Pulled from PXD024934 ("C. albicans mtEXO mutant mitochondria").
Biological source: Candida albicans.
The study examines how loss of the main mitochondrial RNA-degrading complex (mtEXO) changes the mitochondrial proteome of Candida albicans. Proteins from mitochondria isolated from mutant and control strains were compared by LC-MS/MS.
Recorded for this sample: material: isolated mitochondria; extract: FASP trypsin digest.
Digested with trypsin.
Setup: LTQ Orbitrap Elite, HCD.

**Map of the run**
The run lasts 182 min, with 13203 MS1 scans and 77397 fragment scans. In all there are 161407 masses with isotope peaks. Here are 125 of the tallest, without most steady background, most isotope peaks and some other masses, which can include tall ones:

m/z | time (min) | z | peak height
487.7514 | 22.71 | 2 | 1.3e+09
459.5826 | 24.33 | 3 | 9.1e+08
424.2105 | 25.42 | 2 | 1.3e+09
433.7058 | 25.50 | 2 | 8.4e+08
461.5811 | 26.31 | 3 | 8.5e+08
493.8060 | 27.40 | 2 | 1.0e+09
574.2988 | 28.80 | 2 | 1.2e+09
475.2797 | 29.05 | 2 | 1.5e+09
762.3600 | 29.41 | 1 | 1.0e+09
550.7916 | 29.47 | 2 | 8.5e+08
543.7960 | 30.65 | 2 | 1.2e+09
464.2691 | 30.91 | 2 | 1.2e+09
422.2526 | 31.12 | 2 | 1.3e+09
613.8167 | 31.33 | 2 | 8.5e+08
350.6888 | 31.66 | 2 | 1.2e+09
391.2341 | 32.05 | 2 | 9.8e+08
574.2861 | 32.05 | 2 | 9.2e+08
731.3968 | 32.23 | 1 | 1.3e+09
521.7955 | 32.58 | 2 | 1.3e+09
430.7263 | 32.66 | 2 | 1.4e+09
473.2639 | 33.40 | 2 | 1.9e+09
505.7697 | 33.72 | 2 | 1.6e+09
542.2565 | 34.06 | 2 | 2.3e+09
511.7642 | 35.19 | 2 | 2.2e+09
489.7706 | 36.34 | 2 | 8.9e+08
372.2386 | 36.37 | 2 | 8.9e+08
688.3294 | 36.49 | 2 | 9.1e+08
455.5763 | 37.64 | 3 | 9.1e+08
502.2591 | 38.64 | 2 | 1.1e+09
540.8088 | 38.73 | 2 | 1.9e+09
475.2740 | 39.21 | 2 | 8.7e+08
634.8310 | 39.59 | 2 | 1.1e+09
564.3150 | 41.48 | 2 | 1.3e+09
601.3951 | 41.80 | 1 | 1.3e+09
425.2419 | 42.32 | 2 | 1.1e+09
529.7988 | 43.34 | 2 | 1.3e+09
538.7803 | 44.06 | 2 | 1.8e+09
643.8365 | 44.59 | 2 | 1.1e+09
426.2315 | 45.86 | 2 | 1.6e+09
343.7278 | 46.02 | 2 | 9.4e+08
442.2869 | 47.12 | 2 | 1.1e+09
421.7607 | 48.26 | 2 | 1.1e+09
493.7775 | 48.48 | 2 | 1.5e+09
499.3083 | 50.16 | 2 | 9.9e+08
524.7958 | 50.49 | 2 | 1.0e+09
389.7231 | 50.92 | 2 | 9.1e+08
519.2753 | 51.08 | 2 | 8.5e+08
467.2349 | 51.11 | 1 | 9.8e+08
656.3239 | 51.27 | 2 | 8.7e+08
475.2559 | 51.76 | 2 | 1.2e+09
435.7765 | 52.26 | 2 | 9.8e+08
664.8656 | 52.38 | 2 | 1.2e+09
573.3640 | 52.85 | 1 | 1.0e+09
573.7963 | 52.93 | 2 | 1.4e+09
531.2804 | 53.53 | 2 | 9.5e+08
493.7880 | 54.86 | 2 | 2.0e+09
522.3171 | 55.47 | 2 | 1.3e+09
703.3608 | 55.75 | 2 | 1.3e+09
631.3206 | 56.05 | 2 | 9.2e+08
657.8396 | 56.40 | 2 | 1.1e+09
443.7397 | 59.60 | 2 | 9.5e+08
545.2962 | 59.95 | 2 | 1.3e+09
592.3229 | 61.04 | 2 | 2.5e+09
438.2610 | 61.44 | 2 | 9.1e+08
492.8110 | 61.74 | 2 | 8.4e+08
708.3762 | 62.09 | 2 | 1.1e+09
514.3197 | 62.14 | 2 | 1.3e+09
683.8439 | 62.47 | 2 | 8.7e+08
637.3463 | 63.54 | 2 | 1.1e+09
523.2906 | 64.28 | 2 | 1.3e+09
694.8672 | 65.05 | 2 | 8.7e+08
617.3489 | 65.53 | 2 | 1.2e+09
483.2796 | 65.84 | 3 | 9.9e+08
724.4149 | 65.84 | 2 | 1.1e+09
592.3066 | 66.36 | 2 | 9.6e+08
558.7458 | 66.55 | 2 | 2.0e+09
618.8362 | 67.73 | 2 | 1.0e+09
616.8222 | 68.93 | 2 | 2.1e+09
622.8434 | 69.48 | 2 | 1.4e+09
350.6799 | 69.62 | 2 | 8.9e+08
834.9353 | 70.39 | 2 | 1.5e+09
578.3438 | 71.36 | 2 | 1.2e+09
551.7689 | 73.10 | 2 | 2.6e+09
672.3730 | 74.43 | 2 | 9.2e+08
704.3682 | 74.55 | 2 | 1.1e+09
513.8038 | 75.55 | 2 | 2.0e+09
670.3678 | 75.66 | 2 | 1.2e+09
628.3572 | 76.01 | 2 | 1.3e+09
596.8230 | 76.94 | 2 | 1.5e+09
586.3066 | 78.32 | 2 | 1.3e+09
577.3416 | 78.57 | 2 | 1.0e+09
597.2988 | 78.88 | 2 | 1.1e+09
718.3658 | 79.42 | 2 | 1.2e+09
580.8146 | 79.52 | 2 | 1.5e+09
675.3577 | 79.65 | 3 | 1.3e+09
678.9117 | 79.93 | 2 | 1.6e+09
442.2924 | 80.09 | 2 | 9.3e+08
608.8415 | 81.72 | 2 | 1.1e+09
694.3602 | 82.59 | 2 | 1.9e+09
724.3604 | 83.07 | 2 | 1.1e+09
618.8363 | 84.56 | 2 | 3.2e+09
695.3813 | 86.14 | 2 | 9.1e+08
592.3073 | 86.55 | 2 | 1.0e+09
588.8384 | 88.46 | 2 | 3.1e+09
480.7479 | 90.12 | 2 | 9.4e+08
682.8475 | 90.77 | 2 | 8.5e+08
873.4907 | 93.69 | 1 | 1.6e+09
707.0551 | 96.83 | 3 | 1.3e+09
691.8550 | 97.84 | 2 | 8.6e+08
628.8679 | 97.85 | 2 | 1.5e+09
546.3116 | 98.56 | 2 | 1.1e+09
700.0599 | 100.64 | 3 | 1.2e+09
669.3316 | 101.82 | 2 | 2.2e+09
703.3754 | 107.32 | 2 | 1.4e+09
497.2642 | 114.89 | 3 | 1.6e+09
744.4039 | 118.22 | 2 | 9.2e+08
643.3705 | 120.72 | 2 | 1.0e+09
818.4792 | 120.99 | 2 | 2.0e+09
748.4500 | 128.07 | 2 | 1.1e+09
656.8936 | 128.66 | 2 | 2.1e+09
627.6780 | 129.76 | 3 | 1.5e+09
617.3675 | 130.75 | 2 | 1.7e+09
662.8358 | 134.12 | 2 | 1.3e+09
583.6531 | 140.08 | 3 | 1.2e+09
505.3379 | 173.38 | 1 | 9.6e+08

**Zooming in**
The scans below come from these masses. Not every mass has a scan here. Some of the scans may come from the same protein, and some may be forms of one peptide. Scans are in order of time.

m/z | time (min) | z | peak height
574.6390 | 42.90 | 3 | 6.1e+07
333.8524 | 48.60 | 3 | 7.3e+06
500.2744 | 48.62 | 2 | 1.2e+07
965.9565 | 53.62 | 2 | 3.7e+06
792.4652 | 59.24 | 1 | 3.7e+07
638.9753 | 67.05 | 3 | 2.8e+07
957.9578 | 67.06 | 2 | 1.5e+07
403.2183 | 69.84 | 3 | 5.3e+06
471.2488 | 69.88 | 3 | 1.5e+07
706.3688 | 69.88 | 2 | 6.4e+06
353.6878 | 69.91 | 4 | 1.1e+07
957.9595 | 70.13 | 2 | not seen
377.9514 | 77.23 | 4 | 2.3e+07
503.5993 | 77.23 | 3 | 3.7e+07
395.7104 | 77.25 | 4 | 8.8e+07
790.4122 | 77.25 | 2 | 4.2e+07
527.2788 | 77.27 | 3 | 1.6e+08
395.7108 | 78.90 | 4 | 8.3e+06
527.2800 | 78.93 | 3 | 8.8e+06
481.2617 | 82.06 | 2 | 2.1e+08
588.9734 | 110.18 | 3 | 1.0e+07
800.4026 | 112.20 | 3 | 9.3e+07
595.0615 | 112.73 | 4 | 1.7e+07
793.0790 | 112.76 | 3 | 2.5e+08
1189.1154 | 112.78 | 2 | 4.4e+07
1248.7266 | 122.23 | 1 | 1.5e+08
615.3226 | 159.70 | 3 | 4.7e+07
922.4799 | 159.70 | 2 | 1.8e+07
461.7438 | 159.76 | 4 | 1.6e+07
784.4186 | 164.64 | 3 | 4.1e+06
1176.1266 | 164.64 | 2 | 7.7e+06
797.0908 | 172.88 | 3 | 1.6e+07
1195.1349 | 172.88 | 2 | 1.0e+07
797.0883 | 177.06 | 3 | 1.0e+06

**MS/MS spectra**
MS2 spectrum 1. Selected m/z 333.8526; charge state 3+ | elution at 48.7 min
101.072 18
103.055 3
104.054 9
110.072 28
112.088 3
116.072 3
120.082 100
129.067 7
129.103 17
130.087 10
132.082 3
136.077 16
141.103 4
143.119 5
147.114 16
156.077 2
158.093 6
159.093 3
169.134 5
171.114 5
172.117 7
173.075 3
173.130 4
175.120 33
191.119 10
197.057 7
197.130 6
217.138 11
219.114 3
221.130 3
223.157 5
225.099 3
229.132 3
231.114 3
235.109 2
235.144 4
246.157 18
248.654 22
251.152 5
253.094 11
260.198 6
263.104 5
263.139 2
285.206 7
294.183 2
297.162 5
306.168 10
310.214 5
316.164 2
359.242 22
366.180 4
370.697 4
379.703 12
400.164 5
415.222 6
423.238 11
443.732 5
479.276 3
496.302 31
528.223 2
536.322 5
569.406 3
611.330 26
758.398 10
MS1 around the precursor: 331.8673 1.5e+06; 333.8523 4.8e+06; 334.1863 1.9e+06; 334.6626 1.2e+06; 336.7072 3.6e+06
Peak assignments:
mz,ion
120.082,Imm-F
175.120,y1
496.302,y4
110.072,Imm-H
611.330,y5
359.242,y3
248.654,y4^2
246.157,y2
101.072,internal-GA-CO
379.703,y6^2
253.094,internal-DH
191.119,internal-AF-CO
758.398,y6
306.168,y5^2
129.067,internal-GA
158.093,y1-NH3
415.222,y7^2
443.732,y8^2
251.152,internal-HI
400.164,internal-FDH
263.104,internal-FD
297.162,y5-H2O^2
143.119,a2
223.157,internal-HI-CO
171.114,b2
370.697,y6-H2O^2
366.180,internal-DHI
225.099,internal-DH-CO
112.088,Imm-R-NH3
479.276,y4-NH3
229.132,y2-NH3
219.114,internal-AF
235.109,internal-FD-CO
Possible sequences:
#1 LGAFDHIAR 0.99

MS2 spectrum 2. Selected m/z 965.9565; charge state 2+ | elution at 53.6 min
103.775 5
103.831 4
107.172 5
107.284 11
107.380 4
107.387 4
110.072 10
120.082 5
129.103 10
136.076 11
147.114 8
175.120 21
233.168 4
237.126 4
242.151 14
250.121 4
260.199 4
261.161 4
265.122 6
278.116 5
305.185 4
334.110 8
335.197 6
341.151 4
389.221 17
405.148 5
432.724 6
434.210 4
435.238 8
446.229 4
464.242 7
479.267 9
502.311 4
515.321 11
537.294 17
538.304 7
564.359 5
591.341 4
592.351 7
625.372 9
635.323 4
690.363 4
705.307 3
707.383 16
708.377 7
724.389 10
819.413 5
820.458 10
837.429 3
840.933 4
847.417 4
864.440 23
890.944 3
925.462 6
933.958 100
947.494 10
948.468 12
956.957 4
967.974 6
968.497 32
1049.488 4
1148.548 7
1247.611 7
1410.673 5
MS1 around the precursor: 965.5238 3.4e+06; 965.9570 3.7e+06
Peak assignments:
mz,ion
933.958,parent-CH4SO^2
864.440,y7
175.120,y1
136.076,Imm-Y
435.238,y3
334.110,b3
1148.548,y10-NH3
1247.611,y11-NH3
405.148,b4
1410.673,y12-NH3
591.341,y4
341.151,b4-CH4SO
956.957,parent-H2O^2
847.417,b8-H2O
Possible sequences:
#1 GEM[Oxidation]AVYVVSDGSERPYR 0.90

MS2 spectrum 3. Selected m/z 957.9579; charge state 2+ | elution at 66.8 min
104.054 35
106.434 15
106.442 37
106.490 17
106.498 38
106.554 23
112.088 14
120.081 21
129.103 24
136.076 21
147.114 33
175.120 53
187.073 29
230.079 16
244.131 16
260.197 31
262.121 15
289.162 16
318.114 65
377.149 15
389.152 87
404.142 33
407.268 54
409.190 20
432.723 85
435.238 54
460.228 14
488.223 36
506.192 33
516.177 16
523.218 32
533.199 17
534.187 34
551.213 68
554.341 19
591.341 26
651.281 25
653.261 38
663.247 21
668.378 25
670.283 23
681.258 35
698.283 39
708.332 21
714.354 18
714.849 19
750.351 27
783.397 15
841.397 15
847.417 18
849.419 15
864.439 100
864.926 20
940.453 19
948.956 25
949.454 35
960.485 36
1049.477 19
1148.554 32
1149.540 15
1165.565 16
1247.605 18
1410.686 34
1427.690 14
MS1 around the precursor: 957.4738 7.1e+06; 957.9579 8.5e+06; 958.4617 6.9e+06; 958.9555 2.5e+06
Against scan 2, this peptide measures about 16.00 Da lighter. Shared peaks include scan 2's y1, y3, y4 and y7. Moved by the same mass: that scan's b3 to 318.114, b4 to 389.152.
Peak assignments:
mz,ion
864.439,y7
389.152,b4
318.114,b3
435.238,y3
175.120,y1
488.223,b5
949.454,parent-NH3^2
104.054,Imm-M
1410.686,y12-NH3
1148.554,y10-NH3
187.073,b2
750.351,b7
591.341,y4
948.956,parent-H2O^2
651.281,b6
136.076,Imm-Y
864.926,y15^2
1049.477,y9-NH3
1247.605,y11-NH3
714.354,y12^2
847.417,y7-NH3
1165.565,y10
849.419,b8
460.228,a5
112.088,Imm-R-NH3
1427.690,y12
Possible sequences:
#1 GEMAVYVVSDGSERPYR 0.99

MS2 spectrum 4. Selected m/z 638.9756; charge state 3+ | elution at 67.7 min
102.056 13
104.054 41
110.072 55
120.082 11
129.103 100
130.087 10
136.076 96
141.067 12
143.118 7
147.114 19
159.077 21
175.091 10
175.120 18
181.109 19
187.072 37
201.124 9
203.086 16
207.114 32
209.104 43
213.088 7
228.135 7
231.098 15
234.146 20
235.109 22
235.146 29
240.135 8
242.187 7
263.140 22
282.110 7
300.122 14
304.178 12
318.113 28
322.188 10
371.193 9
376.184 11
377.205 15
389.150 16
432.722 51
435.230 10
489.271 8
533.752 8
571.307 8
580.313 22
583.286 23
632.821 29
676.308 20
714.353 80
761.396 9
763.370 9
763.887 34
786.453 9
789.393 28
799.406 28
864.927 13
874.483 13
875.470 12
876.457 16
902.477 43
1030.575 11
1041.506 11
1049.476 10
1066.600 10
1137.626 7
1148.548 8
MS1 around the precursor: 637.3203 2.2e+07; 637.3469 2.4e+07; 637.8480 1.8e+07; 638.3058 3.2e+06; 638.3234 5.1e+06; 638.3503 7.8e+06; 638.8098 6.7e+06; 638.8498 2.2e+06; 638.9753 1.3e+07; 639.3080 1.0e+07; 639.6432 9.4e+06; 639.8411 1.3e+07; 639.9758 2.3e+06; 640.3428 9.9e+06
Same neutral mass as scan 3, in a different charge state. Recurring here: that scan's b2, b3, b4, y1, y12^2 and y15^2.
Peak assignments:
mz,ion
136.076,Imm-Y
714.353,y12^2
432.722,y7^2
104.054,Imm-M
187.072,b2
763.887,y13^2
632.821,y11^2
235.146,internal-VY-CO
318.113,b3
799.406,y14^2
583.286,y10^2
263.140,internal-VY
159.077,a2
175.120,y1
389.150,b4
203.086,internal-MA
102.056,Imm-E
864.927,y15^2
175.091,internal-MA-CO
1049.476,y9-NH3
1148.548,y10-NH3
533.752,y9^2
Possible sequences:
#1 GEMAVYVVSDGSERPYR 0.99

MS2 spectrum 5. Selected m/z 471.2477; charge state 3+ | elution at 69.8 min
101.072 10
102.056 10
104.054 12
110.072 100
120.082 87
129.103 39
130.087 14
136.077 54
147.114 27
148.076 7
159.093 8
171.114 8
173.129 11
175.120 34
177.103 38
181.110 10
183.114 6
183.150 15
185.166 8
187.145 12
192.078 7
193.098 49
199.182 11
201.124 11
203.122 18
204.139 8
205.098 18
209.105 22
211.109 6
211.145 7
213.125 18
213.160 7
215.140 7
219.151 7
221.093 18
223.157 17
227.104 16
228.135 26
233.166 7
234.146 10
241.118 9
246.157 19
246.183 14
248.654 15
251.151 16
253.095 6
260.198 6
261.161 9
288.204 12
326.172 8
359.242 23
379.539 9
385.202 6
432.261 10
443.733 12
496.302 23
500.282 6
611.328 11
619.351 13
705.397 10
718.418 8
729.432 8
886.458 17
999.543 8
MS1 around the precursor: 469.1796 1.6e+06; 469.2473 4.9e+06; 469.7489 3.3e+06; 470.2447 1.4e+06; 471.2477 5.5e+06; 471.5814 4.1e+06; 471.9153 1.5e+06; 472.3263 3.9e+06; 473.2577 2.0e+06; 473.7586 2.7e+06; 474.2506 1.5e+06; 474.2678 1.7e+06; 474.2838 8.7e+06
Against scan 1, this peptide measures about 412.19 Da heavier. The peaks in common include scan 1's y1, y2, y3, y4, y4^2, y5 and y8^2.
Peak assignments:
mz,ion
110.072,Imm-H
120.082,Imm-F
177.103,a2
175.120,y1
496.302,y4
359.242,y3
246.157,y2
205.098,b2
886.458,y8
248.654,y4^2
443.733,y8^2
611.328,y5
379.539,y10^3
999.543,y9
Possible sequences:
#1 GFAHLGAFDHIAR 0.99

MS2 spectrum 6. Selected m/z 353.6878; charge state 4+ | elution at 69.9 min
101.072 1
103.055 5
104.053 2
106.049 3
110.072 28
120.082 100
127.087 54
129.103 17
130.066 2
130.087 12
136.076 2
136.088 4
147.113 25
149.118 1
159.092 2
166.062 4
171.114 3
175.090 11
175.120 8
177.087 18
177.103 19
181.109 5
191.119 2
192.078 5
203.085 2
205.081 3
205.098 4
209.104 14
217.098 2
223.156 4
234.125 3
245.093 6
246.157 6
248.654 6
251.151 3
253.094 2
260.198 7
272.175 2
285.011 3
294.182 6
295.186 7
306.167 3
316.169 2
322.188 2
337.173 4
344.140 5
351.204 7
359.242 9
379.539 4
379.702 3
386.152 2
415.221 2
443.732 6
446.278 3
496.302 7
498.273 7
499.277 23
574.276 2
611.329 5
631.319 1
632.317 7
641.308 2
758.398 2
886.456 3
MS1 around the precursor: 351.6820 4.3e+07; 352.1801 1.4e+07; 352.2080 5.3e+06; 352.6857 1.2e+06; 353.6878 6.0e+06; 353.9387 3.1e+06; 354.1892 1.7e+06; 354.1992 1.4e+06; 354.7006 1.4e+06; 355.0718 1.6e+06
Same neutral mass as scan 5, in a different charge state and at about the same time. Shared peaks include that scan's y2, y3, y4, y4^2, y5, y8, y8^2 and y10^3.
Peak assignments:
mz,ion
120.082,Imm-F
110.072,Imm-H
177.103,a2
209.104,internal-AH
359.242,y3
175.120,y1
496.302,y4
246.157,y2
248.654,y4^2
443.732,y8^2
181.109,internal-AH-CO
611.329,y5
223.156,internal-HL-CO
205.098,b2
379.539,y10^3
251.151,internal-HL
171.114,internal-LG
886.456,y8
379.702,y6^2
306.167,y5^2
758.398,y6
415.221,y7^2
322.188,internal-AHL
253.094,internal-DH
Possible sequences:
#1 GFAHLGAFDHIAR 0.99

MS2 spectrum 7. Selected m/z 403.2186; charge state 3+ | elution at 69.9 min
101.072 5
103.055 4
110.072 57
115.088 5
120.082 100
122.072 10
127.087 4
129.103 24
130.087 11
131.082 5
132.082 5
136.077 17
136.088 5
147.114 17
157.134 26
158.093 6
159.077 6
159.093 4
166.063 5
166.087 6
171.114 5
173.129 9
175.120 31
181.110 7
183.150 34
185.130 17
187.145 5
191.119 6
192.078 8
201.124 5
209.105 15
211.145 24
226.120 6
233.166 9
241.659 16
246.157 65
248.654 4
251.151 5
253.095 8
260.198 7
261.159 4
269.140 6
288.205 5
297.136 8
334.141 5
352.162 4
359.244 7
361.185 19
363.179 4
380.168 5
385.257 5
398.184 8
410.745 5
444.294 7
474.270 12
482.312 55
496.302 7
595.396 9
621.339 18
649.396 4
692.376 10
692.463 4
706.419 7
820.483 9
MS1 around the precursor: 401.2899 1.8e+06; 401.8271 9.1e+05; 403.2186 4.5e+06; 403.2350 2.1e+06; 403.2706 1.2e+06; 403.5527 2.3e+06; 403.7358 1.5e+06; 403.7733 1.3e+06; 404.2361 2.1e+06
Against scan 5, this peptide measures about 204.09 Da lighter. The peaks in common include that scan's y1, y2, y3, y4 and y4^2.
Peak assignments:
mz,ion
120.082,Imm-F
246.157,y2
110.072,Imm-H
175.120,y1
209.105,b2
496.302,y4
181.110,a2
359.244,y3
158.093,y1-NH3
334.141,internal-AFD
248.654,y4^2
Possible sequences:
#1 AHLGAFDHIAR 0.99

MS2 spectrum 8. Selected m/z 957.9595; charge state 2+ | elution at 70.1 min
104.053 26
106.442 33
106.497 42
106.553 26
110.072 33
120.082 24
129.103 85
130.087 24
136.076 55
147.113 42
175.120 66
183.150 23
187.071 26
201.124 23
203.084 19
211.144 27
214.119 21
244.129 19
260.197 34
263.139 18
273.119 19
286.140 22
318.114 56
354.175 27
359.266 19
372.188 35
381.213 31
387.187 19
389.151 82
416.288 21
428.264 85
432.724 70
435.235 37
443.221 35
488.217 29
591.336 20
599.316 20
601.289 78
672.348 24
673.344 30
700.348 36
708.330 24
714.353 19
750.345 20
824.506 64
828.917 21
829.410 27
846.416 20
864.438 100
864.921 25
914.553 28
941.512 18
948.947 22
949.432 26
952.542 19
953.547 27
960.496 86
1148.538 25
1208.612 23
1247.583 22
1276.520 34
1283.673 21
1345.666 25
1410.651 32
The same neutral mass as scan 4, at another charge, but 2 min later. Shared peaks include scan 4's b2, b3, b4, y1, y12^2 and y15^2.
Peak assignments:
mz,ion
864.438,y7
389.151,b4
175.120,y1
318.114,b3
136.076,Imm-Y
435.235,y3
1410.651,y12-NH3
488.217,b5
104.053,Imm-M
187.071,b2
949.432,parent-NH3^2
1148.538,y10-NH3
864.921,y15^2
1247.583,y11-NH3
948.947,parent-H2O^2
846.416,y7-H2O
591.336,y4
750.345,b7
714.353,y12^2
Possible sequences:
#1 GEMAVYVVSDGSERPYR 0.99

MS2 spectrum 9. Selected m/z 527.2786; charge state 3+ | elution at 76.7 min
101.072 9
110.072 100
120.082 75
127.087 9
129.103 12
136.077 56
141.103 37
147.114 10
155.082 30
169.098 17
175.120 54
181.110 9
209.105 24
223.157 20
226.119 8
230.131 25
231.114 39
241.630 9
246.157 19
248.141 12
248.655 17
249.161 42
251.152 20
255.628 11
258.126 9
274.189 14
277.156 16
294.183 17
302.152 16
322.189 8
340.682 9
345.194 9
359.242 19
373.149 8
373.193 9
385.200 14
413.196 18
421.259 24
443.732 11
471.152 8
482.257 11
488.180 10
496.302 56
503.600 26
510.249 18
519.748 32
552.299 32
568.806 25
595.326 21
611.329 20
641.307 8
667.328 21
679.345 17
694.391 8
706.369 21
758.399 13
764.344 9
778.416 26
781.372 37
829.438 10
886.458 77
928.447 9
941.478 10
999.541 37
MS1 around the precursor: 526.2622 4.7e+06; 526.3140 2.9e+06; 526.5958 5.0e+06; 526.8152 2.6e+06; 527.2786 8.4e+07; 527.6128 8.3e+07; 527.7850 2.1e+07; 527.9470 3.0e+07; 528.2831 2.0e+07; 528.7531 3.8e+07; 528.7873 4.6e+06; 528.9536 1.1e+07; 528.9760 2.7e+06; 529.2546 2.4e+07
Compared with scan 6, the neutral mass is about 168.09 Da heavier. Recurring here: that scan's y2, y3, y4, y4^2, y5, y6, y8 and y8^2. Moved by the same mass: that scan's b2 to 373.193 (b4 here).
Peak assignments:
mz,ion
110.072,Imm-H
886.458,y8
120.082,Imm-F
496.302,y4
175.120,y1
141.103,a2
999.541,y9
155.082,internal-PG
503.600,y14^3
568.806,y10^2
209.105,internal-AH
706.369,y13^2
611.329,y5
223.157,internal-HL-CO
251.152,internal-HL
359.242,y3
246.157,y2
413.196,internal-GFAH
510.249,internal-PGFAH
169.098,b2
248.655,y4^2
302.152,internal-PGF
758.399,y6
443.732,y8^2
829.438,y7
181.110,internal-AH-CO
127.087,internal-PG-CO
345.194,a4
373.193,b4
226.119,b3
322.189,internal-AHL
Possible sequences:
#1 APGFAHLGAFDHIAR 0.99

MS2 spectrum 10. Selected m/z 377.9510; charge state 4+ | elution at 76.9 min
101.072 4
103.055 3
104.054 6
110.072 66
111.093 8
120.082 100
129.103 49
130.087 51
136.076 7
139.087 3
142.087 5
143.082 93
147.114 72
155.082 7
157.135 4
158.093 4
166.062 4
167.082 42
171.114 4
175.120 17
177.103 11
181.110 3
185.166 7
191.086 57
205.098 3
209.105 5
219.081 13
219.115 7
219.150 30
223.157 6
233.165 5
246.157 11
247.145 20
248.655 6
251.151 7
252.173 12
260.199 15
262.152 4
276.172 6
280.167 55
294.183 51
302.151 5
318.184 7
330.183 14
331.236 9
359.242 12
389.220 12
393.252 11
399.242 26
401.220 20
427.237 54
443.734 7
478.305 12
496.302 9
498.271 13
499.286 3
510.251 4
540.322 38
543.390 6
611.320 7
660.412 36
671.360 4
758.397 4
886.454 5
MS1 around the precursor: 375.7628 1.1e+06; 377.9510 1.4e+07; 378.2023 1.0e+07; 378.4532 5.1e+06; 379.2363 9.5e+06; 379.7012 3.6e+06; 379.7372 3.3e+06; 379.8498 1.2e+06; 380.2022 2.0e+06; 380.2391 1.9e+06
Relative to scan 9, this peptide measures about 71.04 Da lighter. Shared peaks include that scan's y1, y2, y3, y4, y4^2, y6, y8 and y8^2. Shifted by that mass: that scan's b3 to 155.082 (b2 here), b4 to 302.151 (b3 here).
Peak assignments:
mz,ion
120.082,Imm-F
110.072,Imm-H
175.120,y1
359.242,y3
389.220,internal-LGAF
246.157,y2
496.302,y4
155.082,b2
443.734,y8^2
248.655,y4^2
302.151,b3
886.454,y8
158.093,y1-NH3
758.397,y6
510.251,b5
Possible sequences:
#1 PGFAHLGAFDHIAR 0.99

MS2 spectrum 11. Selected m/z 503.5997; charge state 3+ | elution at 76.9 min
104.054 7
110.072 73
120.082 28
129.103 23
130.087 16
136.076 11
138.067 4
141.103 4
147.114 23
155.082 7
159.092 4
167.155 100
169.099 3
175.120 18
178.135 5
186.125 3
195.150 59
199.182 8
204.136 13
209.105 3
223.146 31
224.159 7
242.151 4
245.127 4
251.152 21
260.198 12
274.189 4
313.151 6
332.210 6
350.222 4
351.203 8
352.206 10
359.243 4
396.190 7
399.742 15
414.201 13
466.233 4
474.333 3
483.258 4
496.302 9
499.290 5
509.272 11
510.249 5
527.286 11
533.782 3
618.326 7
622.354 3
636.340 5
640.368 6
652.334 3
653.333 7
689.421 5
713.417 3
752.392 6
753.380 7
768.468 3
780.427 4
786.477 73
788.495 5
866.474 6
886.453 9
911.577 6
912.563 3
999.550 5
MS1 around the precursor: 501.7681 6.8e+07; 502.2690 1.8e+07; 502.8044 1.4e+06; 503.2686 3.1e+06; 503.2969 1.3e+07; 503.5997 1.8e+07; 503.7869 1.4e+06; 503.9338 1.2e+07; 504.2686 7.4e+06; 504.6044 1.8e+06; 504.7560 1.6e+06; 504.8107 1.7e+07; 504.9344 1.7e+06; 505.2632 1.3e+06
Same neutral mass as scan 10, in a different charge state and at about the same time. Shared peaks include scan 10's b2, b5, y1, y3, y4 and y8.
Peak assignments:
mz,ion
110.072,Imm-H
120.082,Imm-F
175.120,y1
886.453,y8
496.302,y4
155.082,b2
510.249,b5
999.550,y9
242.151,internal-LGA
359.243,y3
Possible sequences:
#1 PGFAHLGAFDHIAR 0.55

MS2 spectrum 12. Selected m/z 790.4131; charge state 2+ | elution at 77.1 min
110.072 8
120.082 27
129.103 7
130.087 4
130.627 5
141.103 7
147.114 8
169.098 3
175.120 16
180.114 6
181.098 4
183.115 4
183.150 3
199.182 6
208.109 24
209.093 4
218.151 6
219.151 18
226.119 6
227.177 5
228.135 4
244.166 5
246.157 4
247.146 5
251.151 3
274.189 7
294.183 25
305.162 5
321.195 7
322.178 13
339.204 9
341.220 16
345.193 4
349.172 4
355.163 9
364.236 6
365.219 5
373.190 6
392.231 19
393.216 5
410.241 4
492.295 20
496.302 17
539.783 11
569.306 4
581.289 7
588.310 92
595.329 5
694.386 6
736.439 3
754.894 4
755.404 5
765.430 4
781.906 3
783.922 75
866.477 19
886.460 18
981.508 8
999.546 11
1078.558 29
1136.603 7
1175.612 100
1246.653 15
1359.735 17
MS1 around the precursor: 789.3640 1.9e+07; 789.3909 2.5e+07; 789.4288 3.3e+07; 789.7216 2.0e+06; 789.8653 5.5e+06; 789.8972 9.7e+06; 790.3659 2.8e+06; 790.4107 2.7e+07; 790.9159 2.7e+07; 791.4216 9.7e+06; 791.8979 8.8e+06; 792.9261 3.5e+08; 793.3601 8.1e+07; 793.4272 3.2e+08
The same neutral mass as scan 9, at another charge and at about the same time. Shared peaks include that scan's b2, b3, b4, y1, y2, y4, y8 and y9.
Peak assignments:
mz,ion
120.082,Imm-F
208.109,b3-H2O
886.460,y8
496.302,y4
175.120,y1
999.546,y9
110.072,Imm-H
581.289,b6
1136.603,y10
141.103,a2
226.119,b3
373.190,b4
345.193,a4
754.894,y14^2
246.157,y2
169.098,b2
781.906,parent-NH3^2
Possible sequences:
#1 APGFAHLGAFDHIAR 0.99

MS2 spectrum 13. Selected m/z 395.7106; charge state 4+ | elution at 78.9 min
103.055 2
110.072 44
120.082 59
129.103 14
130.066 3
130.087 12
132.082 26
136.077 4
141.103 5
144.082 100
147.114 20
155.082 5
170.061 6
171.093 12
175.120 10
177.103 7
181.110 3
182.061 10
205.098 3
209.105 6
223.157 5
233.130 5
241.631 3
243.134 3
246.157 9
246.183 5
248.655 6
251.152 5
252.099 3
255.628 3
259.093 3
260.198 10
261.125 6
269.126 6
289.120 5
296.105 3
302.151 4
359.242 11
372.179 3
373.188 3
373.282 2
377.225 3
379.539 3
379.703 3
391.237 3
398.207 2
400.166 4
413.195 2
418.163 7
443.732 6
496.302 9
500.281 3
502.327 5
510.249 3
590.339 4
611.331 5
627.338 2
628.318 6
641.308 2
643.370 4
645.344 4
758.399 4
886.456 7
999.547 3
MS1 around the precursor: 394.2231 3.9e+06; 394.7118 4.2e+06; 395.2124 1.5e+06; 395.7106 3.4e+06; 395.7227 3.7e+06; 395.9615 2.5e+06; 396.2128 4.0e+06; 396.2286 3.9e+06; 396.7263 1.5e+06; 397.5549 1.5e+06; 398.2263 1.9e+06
The same neutral mass as scan 9, at another charge, but 2 min later. Recurring here: that scan's y3, y4, y4^2, y5, y6, y8, y8^2 and y9.
Peak assignments:
mz,ion
120.082,Imm-F
110.072,Imm-H
359.242,y3
175.120,y1
496.302,y4
246.157,y2
886.456,y8
443.732,y8^2
248.655,y4^2
611.331,y5
141.103,a2
400.166,internal-FDH
302.151,internal-PGF
758.399,y6
999.547,y9
510.249,internal-PGFAH
379.703,y6^2
373.188,b4
379.539,y10^3
413.195,internal-GFAH
Possible sequences:
#1 APGFAHLGAFDHIAR 0.99

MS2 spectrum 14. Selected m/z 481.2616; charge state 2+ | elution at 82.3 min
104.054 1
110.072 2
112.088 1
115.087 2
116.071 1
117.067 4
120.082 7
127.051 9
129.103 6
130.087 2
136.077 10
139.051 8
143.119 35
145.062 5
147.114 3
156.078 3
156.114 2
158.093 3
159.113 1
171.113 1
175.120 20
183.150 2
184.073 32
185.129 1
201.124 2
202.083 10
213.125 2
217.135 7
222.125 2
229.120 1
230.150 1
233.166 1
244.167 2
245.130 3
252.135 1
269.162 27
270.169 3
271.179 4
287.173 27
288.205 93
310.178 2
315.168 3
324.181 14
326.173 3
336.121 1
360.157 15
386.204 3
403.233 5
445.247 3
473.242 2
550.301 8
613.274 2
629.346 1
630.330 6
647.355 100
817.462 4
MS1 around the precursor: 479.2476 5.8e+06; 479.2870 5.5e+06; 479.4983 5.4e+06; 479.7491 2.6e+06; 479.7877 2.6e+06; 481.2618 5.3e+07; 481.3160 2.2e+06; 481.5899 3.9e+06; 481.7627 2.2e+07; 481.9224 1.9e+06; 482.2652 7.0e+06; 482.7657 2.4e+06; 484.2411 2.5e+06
Peak assignments:
mz,ion
647.355,y5
288.205,y2
143.119,internal-GI-CO
184.073,b3-H2O
287.173,a4
175.120,y1
360.157,internal-PFD
324.181,y5^2
202.083,b3
127.051,b2-H2O
550.301,y4
217.135,internal-PF-CO
120.082,Imm-F
630.330,y5-NH3
403.233,y3
145.062,b2
817.462,y7
271.179,y2-NH3
117.067,a2
315.168,b4
158.093,y1-NH3
245.130,internal-PF
386.204,y3-NH3
201.124,internal-DI-CO
473.242,internal-IPFD
112.088,Imm-R-NH3
229.120,internal-DI
171.113,internal-GI
629.346,y5-H2O
Possible sequences:
#1 GSGIPFDIR 0.99

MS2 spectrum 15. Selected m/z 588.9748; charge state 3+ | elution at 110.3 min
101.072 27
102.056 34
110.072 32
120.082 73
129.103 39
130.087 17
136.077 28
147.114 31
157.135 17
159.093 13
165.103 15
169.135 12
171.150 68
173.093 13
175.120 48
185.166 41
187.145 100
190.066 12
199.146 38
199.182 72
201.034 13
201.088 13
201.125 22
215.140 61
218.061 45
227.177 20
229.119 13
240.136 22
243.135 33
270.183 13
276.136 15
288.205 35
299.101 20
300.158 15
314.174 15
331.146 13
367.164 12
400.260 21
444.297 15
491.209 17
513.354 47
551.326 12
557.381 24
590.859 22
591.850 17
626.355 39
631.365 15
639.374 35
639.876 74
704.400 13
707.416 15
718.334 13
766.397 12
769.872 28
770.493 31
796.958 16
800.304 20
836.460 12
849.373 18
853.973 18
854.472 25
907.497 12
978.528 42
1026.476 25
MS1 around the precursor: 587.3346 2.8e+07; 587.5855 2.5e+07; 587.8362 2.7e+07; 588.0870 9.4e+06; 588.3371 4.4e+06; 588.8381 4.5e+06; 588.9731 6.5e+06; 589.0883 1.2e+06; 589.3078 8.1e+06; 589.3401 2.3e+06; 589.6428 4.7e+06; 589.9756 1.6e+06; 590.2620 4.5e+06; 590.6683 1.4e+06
Peak assignments:
mz,ion
120.082,Imm-F
199.182,a2
626.355,y6
129.103,y1-H2O
102.056,Imm-E
147.114,y1
769.872,y13^2
101.072,Imm-Q
1026.476,b8
400.260,y4
227.177,b2
130.087,y1-NH3
Possible sequences:
#1 IIFQC[Carbamidomethyl]INDIPEGPVK with a sodium ion in place of a proton (+21.982 Da); the site is not settled 0.40

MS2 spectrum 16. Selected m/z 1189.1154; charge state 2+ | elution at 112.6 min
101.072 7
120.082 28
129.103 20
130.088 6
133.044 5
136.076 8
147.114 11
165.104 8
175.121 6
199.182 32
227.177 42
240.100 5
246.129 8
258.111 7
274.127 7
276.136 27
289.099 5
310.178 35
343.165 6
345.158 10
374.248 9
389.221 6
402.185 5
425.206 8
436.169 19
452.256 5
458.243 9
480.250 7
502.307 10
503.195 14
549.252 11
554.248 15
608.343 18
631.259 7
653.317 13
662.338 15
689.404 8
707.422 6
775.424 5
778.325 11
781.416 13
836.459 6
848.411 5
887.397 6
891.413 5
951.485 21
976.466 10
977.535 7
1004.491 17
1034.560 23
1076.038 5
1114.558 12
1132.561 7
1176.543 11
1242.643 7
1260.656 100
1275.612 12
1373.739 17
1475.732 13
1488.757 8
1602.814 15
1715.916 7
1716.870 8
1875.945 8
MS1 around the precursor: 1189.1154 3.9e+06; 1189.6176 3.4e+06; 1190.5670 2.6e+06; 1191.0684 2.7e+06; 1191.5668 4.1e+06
Peak assignments:
mz,ion
1260.656,y11
227.177,b2
310.178,y2
199.182,a2
120.082,Imm-F
276.136,internal-FQ
1034.560,y9
129.103,y1-H2O
436.169,internal-FQC[Carbamidomethyl]
608.343,internal-PEGPVK
1373.739,y12
1004.491,b8
662.338,b5
1602.814,y14
554.248,y4
503.195,internal-C[Carbamidomethyl]IND
653.317,y5
781.416,y6
549.252,internal-IFQC[Carbamidomethyl]
147.114,y1
502.307,b4
374.248,b3
246.129,internal-C[Carbamidomethyl]I-CO
425.206,y3
1488.757,y13
1875.945,y16
136.076,Imm-Y
480.250,internal-PEGPV
977.535,y8
1715.916,y15
274.127,internal-C[Carbamidomethyl]I
1242.643,y11-H2O
101.072,Imm-Q
1132.561,y19^2
130.088,y1-NH3
389.221,internal-IFQ
343.165,internal-IND
1076.038,y18^2
289.099,internal-QC[Carbamidomethyl]
775.424,b6
402.185,internal-QC[Carbamidomethyl]I
133.044,Imm-C(cam)
Possible sequences:
#1 IIFQC[Carbamidomethyl]INDIPEGPVKVEDYK 0.99

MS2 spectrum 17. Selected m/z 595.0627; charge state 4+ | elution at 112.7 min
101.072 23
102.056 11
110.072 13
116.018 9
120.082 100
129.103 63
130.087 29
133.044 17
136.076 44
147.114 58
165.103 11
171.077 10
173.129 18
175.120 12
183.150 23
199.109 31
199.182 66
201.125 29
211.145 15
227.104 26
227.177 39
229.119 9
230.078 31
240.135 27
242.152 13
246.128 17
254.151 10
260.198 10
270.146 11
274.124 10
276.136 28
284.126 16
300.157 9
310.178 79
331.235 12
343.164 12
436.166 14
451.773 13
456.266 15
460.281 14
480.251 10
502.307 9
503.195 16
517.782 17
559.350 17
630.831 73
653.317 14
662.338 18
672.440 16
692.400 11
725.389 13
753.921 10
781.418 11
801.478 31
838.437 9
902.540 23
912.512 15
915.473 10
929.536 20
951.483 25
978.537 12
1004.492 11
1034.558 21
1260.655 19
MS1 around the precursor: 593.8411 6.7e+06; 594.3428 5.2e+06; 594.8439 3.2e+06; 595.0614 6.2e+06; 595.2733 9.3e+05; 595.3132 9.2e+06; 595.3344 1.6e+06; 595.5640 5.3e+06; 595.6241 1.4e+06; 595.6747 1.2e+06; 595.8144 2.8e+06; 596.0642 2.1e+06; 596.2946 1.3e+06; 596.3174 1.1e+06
Same neutral mass as scan 16, at another charge and at about the same time. Recurring here: that scan's b5, b8, y1, y2, y5, y6, y9 and y11.
Peak assignments:
mz,ion
120.082,Imm-F
310.178,y2
630.831,y11^2
199.182,a2
129.103,y1-H2O
147.114,y1
136.076,Imm-Y
227.177,b2
199.109,internal-PE-CO
230.078,internal-ND
130.087,y1-NH3
201.125,internal-DI-CO
276.136,internal-FQ
227.104,internal-PE
183.150,internal-IP-CO
101.072,Imm-Q
1034.558,y9
1260.655,y11
662.338,b5
517.782,y9^2
133.044,Imm-C(cam)
246.128,internal-C[Carbamidomethyl]I-CO
284.126,internal-PEG
503.195,internal-C[Carbamidomethyl]IND
211.145,internal-IP
436.166,internal-FQC[Carbamidomethyl]
653.317,y5
343.164,internal-IND
781.418,y6
1004.492,b8
102.056,Imm-E
274.124,internal-C[Carbamidomethyl]I
480.251,internal-PEGPV
254.151,internal-GPV
502.307,b4
229.119,internal-DI
Possible sequences:
#1 IIFQC[Carbamidomethyl]INDIPEGPVKVEDYK 0.99

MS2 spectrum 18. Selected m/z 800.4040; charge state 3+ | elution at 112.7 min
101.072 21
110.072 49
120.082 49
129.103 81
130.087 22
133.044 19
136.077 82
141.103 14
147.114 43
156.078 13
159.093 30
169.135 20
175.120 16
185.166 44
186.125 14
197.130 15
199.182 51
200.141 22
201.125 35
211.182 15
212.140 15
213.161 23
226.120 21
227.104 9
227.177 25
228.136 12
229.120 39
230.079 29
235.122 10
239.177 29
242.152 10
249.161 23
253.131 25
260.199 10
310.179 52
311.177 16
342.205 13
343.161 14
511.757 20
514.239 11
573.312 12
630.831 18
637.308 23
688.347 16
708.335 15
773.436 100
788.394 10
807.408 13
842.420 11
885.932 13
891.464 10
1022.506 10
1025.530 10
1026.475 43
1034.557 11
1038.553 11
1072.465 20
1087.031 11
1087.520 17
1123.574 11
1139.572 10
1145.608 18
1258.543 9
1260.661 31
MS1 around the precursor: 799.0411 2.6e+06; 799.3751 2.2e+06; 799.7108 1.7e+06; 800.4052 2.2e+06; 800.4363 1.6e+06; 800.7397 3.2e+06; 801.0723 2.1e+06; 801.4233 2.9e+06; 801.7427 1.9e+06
Peak assignments:
mz,ion
136.077,Imm-Y
129.103,y1-H2O
310.179,y2
199.182,a2
120.082,Imm-F
1026.475,b8
147.114,y1
1260.661,y11
227.177,b2
130.087,y1-NH3
101.072,Imm-Q
133.044,Imm-C(cam)
630.831,y11^2
1034.557,y9
1087.031,y18^2
1139.572,b9
Possible sequences:
#1 IIFQC[Carbamidomethyl]INDIPEGPVKVEDYK with a sodium ion in place of a proton (+21.982 Da); the site is not settled 0.40

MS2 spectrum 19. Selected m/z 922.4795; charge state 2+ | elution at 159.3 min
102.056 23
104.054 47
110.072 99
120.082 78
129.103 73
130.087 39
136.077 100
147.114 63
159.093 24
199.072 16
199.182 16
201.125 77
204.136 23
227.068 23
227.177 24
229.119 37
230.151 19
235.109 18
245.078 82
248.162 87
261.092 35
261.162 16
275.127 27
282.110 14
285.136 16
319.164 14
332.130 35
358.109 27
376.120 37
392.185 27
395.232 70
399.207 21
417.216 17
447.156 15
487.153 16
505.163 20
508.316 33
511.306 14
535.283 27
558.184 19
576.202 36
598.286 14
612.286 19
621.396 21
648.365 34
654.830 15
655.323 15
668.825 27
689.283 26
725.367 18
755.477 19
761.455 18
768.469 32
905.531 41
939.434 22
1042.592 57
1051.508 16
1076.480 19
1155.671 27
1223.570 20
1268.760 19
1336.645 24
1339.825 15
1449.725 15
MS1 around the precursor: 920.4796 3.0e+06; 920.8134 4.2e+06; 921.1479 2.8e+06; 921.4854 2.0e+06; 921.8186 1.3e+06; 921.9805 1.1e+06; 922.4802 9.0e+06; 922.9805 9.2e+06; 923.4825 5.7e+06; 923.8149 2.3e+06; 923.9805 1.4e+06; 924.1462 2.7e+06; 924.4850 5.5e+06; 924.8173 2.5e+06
Peak assignments:
mz,ion
110.072,Imm-H
248.162,y2
245.078,b2
120.082,Imm-F
129.103,y1-H2O
395.232,y3
147.114,y1
1042.592,y8
104.054,Imm-M
905.531,y7
130.087,y1-NH3
376.120,b3
576.202,b5
261.092,internal-ME
332.130,internal-MEA
508.316,y4
768.469,y6
275.127,internal-HH
535.283,internal-IHHF
668.825,b11^2
358.109,b3-H2O
1155.671,y9
689.283,b6
1336.645,b11
227.177,internal-LI
102.056,a1
227.068,b2-H2O
939.434,b8
621.396,y5
1223.570,b10
505.163,b4
612.286,b10^2
558.184,b5-H2O
1268.760,y10
230.151,y2-H2O
1076.480,b9
725.367,b12^2
199.182,internal-LI-CO
487.153,b4-H2O
261.162,internal-FL
285.136,internal-HF
447.156,internal-DMEA
1449.725,b12
511.306,internal-HFLL
Possible sequences:
#1 EDMEALIHHFLLFTK 0.99

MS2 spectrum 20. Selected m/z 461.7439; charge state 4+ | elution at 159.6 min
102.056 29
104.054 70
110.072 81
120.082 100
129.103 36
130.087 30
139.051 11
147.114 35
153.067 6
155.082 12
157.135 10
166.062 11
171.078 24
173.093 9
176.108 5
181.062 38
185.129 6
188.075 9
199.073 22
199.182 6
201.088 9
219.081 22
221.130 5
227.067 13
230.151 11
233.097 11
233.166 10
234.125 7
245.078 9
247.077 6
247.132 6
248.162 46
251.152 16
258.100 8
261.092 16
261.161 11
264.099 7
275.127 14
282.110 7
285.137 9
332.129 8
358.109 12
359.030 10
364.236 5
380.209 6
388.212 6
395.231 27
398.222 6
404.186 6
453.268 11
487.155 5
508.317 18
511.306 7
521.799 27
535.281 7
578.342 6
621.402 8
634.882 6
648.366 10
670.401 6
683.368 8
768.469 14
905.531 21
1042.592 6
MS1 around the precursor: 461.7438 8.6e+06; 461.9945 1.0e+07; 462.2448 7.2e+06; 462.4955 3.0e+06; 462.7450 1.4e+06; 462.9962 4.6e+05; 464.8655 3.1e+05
Same neutral mass as scan 19, at another charge and at about the same time. Shared peaks include scan 19's y1, y2, y3, y4, y5, y6, y7 and y8.
Peak assignments:
mz,ion
120.082,Imm-F
110.072,Imm-H
104.054,Imm-M
248.162,y2
129.103,y1-H2O
147.114,y1
130.087,y1-NH3
102.056,a1
395.231,y3
521.799,y8^2
219.081,internal-DM-CO
905.531,y7
508.317,y4
261.092,internal-ME
251.152,internal-IH
275.127,internal-HH
768.469,y6
227.067,b2-H2O
358.109,b3-H2O
453.268,y7^2
233.097,internal-ME-CO
230.151,y2-H2O
261.161,internal-FL
157.135,internal-AL-CO
233.166,internal-FL-CO
201.088,internal-EA
245.078,b2
285.137,internal-HF
173.093,internal-EA-CO
332.129,internal-MEA
621.402,y5
535.281,internal-IHHF
511.306,internal-HFLL
388.212,internal-IHH
247.077,internal-DM
398.222,internal-HFL
185.129,internal-AL
670.401,y11^2
634.882,y10^2
1042.592,y8
578.342,y9^2
247.132,internal-HH-CO
364.236,internal-LIH
487.155,b4-H2O
Possible sequences:
#1 EDMEALIHHFLLFTK 0.99

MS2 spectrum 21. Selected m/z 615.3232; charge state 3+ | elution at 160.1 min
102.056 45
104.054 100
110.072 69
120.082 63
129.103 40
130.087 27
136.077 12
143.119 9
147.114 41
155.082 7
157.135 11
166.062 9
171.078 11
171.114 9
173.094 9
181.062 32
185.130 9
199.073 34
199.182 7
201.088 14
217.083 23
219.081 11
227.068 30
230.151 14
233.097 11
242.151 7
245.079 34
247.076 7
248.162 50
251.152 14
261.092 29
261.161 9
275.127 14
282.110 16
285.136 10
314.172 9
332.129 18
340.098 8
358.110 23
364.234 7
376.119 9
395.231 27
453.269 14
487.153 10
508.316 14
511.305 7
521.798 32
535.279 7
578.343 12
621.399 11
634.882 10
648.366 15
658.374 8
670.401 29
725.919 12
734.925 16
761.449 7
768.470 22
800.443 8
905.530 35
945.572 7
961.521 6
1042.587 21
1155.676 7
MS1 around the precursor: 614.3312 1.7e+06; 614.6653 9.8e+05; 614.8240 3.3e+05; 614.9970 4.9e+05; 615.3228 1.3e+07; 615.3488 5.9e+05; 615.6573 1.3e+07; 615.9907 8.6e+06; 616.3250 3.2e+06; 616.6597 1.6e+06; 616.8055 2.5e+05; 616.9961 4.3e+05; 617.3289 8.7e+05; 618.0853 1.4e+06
The same neutral mass as scan 20, at another charge and at about the same time. Recurring here: scan 20's y6, y7, y7^2, y8, y8^2, y9^2, y10^2 and y11^2.
Peak assignments:
mz,ion
104.054,Imm-M
110.072,Imm-H
120.082,Imm-F
248.162,y2
102.056,a1
147.114,y1
129.103,y1-H2O
905.530,y7
245.079,b2
521.798,y8^2
227.068,b2-H2O
261.092,internal-ME
670.401,y11^2
130.087,y1-NH3
395.231,y3
358.110,b3-H2O
217.083,a2
768.470,y6
1042.587,y8
332.129,internal-MEA
734.925,y12^2
508.316,y4
275.127,internal-HH
201.088,internal-EA
453.269,y7^2
251.152,internal-IH
230.151,y2-H2O
578.343,y9^2
725.919,y12-H2O^2
219.081,internal-DM-CO
233.097,internal-ME-CO
621.399,y5
157.135,internal-AL-CO
634.882,y10^2
285.136,internal-HF
487.153,b4-H2O
261.161,internal-FL
185.130,internal-AL
376.119,b3
173.094,internal-EA-CO
314.172,internal-EAL
800.443,y13^2
535.279,internal-IHHF
364.234,internal-LIH
511.305,internal-HFLL
1155.676,y9
247.076,internal-DM
Possible sequences:
#1 EDMEALIHHFLLFTK 0.99

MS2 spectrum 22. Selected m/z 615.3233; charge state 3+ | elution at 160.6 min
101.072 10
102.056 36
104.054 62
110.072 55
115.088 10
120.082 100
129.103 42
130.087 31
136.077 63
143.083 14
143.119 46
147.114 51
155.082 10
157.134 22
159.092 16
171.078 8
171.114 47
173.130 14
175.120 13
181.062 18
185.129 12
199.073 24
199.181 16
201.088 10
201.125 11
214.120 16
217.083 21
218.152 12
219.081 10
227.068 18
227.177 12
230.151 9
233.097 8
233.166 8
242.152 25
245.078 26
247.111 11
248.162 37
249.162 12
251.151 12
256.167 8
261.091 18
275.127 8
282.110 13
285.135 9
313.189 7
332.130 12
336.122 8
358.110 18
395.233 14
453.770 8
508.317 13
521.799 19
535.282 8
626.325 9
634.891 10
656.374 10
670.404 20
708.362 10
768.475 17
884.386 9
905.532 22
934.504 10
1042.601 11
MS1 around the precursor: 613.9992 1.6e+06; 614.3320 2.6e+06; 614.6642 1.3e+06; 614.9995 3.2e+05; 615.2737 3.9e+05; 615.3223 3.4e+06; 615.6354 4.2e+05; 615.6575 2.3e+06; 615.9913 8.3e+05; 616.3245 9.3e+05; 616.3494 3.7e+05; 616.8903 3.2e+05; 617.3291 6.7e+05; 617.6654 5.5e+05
Same precursor as scan 21. The peaks in common include that scan's y3, y4, y6, y7, y8, y8^2, y10^2 and y11^2.
Peak assignments:
mz,ion
120.082,Imm-F
104.054,Imm-M
110.072,Imm-H
147.114,y1
129.103,y1-H2O
248.162,y2
102.056,a1
130.087,y1-NH3
245.078,b2
157.134,internal-AL-CO
905.532,y7
217.083,a2
670.404,y11^2
521.799,y8^2
261.091,internal-ME
358.110,b3-H2O
227.068,b2-H2O
768.475,y6
199.181,internal-LI-CO
395.233,y3
508.317,y4
185.129,internal-AL
227.177,internal-LI
332.130,internal-MEA
251.151,internal-IH
1042.601,y8
201.088,internal-EA
634.891,y10^2
285.135,internal-HF
230.151,y2-H2O
535.282,internal-IHHF
275.127,internal-HH
233.097,internal-ME-CO
Possible sequences:
#1 EDMEALIHHFLLFTK 0.99

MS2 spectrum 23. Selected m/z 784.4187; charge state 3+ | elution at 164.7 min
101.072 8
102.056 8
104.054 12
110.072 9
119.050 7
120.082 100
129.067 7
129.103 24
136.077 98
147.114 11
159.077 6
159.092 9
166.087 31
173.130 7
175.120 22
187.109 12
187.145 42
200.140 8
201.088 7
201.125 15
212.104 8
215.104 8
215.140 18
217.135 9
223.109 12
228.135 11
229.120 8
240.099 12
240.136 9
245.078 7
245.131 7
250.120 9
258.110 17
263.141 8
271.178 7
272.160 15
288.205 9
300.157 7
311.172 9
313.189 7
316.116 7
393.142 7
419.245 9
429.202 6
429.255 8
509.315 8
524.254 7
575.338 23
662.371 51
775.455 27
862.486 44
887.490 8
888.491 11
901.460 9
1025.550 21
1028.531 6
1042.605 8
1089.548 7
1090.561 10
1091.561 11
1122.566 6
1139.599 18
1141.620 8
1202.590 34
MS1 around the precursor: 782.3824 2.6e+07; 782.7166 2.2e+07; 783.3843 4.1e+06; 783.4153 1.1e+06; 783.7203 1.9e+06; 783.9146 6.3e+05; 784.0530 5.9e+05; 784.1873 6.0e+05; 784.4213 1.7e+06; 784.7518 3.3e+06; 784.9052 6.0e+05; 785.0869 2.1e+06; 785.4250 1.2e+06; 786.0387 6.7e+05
Peak assignments:
mz,ion
136.077,Imm-Y
662.371,y6
862.486,y8
187.145,a2
775.455,y7
575.338,y5
175.120,y1
1025.550,y9
1139.599,y10
215.140,b2
272.160,b3
201.125,internal-SL
104.054,Imm-M
187.109,internal-VS
228.135,internal-LN
419.245,y3
288.205,y2
509.315,b6-H2O
200.140,internal-LN-CO
102.056,Imm-E
316.116,internal-AED
313.189,internal-GVGV
300.157,internal-DAL
271.178,y2-NH3
201.088,internal-AE
173.130,internal-SL-CO
245.078,internal-ED
159.077,internal-SA
1028.531,b11
1122.566,y10-NH3
429.202,internal-EDAL
Possible sequences:
#1 TIGVGVVSAEDALNYSLSGVMLR 0.99

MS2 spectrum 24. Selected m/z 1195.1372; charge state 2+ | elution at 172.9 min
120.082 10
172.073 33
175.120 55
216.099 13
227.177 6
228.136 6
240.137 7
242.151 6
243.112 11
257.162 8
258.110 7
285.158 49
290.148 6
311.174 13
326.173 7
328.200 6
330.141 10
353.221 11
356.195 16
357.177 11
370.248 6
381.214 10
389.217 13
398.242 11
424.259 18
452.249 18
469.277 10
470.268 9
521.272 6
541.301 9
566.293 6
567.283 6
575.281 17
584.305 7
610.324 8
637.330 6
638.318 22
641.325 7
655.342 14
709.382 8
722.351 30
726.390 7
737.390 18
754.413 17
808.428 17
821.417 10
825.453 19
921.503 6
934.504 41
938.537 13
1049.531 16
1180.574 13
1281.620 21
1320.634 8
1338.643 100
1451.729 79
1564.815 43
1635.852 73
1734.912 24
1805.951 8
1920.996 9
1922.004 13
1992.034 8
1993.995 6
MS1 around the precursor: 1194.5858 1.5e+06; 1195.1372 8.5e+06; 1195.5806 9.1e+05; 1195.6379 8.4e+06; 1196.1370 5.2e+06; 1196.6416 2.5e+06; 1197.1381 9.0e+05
Peak assignments:
mz,ion
1338.643,y12
1451.729,y13
1635.852,y15
175.120,y1
285.158,b3
1564.815,y14
934.504,y8
172.073,b2
722.351,y6
1734.912,y16
638.318,b7-NH3
1281.620,y11
825.453,b9
737.390,b8-NH3
452.249,b5-NH3
808.428,b9-NH3
754.413,b8
575.281,y5
1049.531,y9
655.342,b7
1180.574,y10
938.537,b10
1922.004,y18 M+1
389.217,y3
398.242,b4
357.177,internal-ADAV
469.277,b5
120.082,Imm-F
821.417,y7
381.214,b4-NH3
1920.996,y18
257.162,a3
1320.634,y12-H2O
1805.951,y17
1992.034,y19
258.110,internal-ADA
584.305,b6
228.136,internal-NL
290.148,y2
566.293,b6-H2O
567.283,b6-NH3
637.330,b7-H2O
921.503,b10-NH3
242.151,internal-AVA
227.177,internal-LL
370.248,a4
Possible sequences:
#1 GNLLADAVAIIGTMDLVFGEVDR 0.99

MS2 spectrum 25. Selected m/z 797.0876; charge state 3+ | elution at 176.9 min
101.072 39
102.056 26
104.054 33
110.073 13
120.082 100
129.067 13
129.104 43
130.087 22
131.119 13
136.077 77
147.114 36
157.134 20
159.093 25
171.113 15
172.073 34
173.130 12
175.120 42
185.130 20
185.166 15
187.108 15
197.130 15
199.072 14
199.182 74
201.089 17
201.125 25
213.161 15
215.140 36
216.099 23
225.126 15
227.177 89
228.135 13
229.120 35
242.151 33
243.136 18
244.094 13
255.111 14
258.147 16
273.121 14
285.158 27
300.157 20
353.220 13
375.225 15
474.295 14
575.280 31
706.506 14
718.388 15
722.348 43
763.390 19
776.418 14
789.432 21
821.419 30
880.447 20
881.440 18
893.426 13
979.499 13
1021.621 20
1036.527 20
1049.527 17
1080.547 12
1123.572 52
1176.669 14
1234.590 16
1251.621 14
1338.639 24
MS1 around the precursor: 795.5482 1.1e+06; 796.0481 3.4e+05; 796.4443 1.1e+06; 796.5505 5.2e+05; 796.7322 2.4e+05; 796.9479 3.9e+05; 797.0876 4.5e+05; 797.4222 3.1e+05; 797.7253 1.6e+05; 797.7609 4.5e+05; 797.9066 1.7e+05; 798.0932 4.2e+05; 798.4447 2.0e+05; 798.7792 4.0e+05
The same neutral mass as scan 24, at another charge, but 4 min later. Recurring here: scan 24's b2, b3, y1, y5, y6, y7, y9 and y12.
Peak assignments:
mz,ion
120.082,Imm-F
722.348,y6
175.120,y1
172.073,b2
242.151,internal-AVA
104.054,Imm-M
575.280,y5
821.419,y7
285.158,b3
102.056,Imm-E
1338.639,y12
300.157,internal-LAD
1049.527,y9
273.121,y2-NH3
Possible sequences:
#1 GNLLADAVAIIGTMDLVFGEVDR 0.90
Likely also present: LLIQSGVYDQVVEK, charge 2, m/z 795.94; its peaks: y1 147.114, b2 227.177, y3 375.225, y4 474.295, y7 880.447, y10 1123.572, y11 1251.621

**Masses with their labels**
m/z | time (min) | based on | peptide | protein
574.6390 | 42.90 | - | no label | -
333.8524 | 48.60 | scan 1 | LGAFDHIAR | NUC2
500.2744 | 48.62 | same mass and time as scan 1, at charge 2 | LGAFDHIAR | NUC2
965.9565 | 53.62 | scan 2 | GEM[Oxidation]AVYVVSDGSERPYR | NUC2
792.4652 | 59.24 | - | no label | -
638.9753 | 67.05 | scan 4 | GEMAVYVVSDGSERPYR | NUC2
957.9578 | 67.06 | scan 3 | GEMAVYVVSDGSERPYR | NUC2
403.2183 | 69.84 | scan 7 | AHLGAFDHIAR | NUC2
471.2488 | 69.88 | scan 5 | GFAHLGAFDHIAR | NUC2
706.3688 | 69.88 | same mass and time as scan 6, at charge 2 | GFAHLGAFDHIAR | NUC2
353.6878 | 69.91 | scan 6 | GFAHLGAFDHIAR | NUC2
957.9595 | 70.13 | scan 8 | GEMAVYVVSDGSERPYR | NUC2
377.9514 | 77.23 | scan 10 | PGFAHLGAFDHIAR | NUC2
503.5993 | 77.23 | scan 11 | PGFAHLGAFDHIAR (uncertain) | NUC2, if the peptide is right
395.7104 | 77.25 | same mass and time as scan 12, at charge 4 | APGFAHLGAFDHIAR | NUC2
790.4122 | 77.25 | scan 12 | APGFAHLGAFDHIAR | NUC2
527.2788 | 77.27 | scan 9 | APGFAHLGAFDHIAR | NUC2
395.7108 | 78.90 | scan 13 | APGFAHLGAFDHIAR | NUC2
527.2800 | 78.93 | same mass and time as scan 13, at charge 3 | APGFAHLGAFDHIAR | NUC2
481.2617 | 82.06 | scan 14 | GSGIPFDIR | NUC2
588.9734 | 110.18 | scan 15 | IIFQC[Carbamidomethyl]INDIPEGPVK and a sodium ion in place of a proton (+21.982 Da), position not fixed by the fragments (only a guess) | NUC2, if the peptide is right
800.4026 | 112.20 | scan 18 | IIFQC[Carbamidomethyl]INDIPEGPVKVEDYK with a sodium ion in place of a proton (+21.982 Da); the site is not settled (only a guess) | NUC2, if the peptide is right
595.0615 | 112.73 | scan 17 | IIFQC[Carbamidomethyl]INDIPEGPVKVEDYK | NUC2
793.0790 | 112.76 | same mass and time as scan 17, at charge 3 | IIFQC[Carbamidomethyl]INDIPEGPVKVEDYK | NUC2
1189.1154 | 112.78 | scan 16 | IIFQC[Carbamidomethyl]INDIPEGPVKVEDYK | NUC2
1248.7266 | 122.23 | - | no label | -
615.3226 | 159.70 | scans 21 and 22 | EDMEALIHHFLLFTK | NUC2
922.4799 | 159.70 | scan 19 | EDMEALIHHFLLFTK | NUC2
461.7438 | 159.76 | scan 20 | EDMEALIHHFLLFTK | NUC2
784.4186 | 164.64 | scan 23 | TIGVGVVSAEDALNYSLSGVMLR | NUC2
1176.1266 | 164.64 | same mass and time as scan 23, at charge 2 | TIGVGVVSAEDALNYSLSGVMLR | NUC2
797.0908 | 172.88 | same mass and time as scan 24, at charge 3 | GNLLADAVAIIGTMDLVFGEVDR | NUC2
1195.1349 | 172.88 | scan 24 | GNLLADAVAIIGTMDLVFGEVDR | NUC2
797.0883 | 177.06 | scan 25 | GNLLADAVAIIGTMDLVFGEVDR | NUC2

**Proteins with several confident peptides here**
- Scans 1, 2, 3, 4, 5, 6, 7, 8, 9, 10, 12, 13, 14, 16, 17, 19, 20, 21, 22, 23, 24 and 25: 11 peptides of Nuc2p (NUC2, Q5AH07). These scans cover residues 287-318, 358-377, 388-402, 420-436 and 441-478 of its 478 residues. Scans 11, 15 and 18 may belong here too.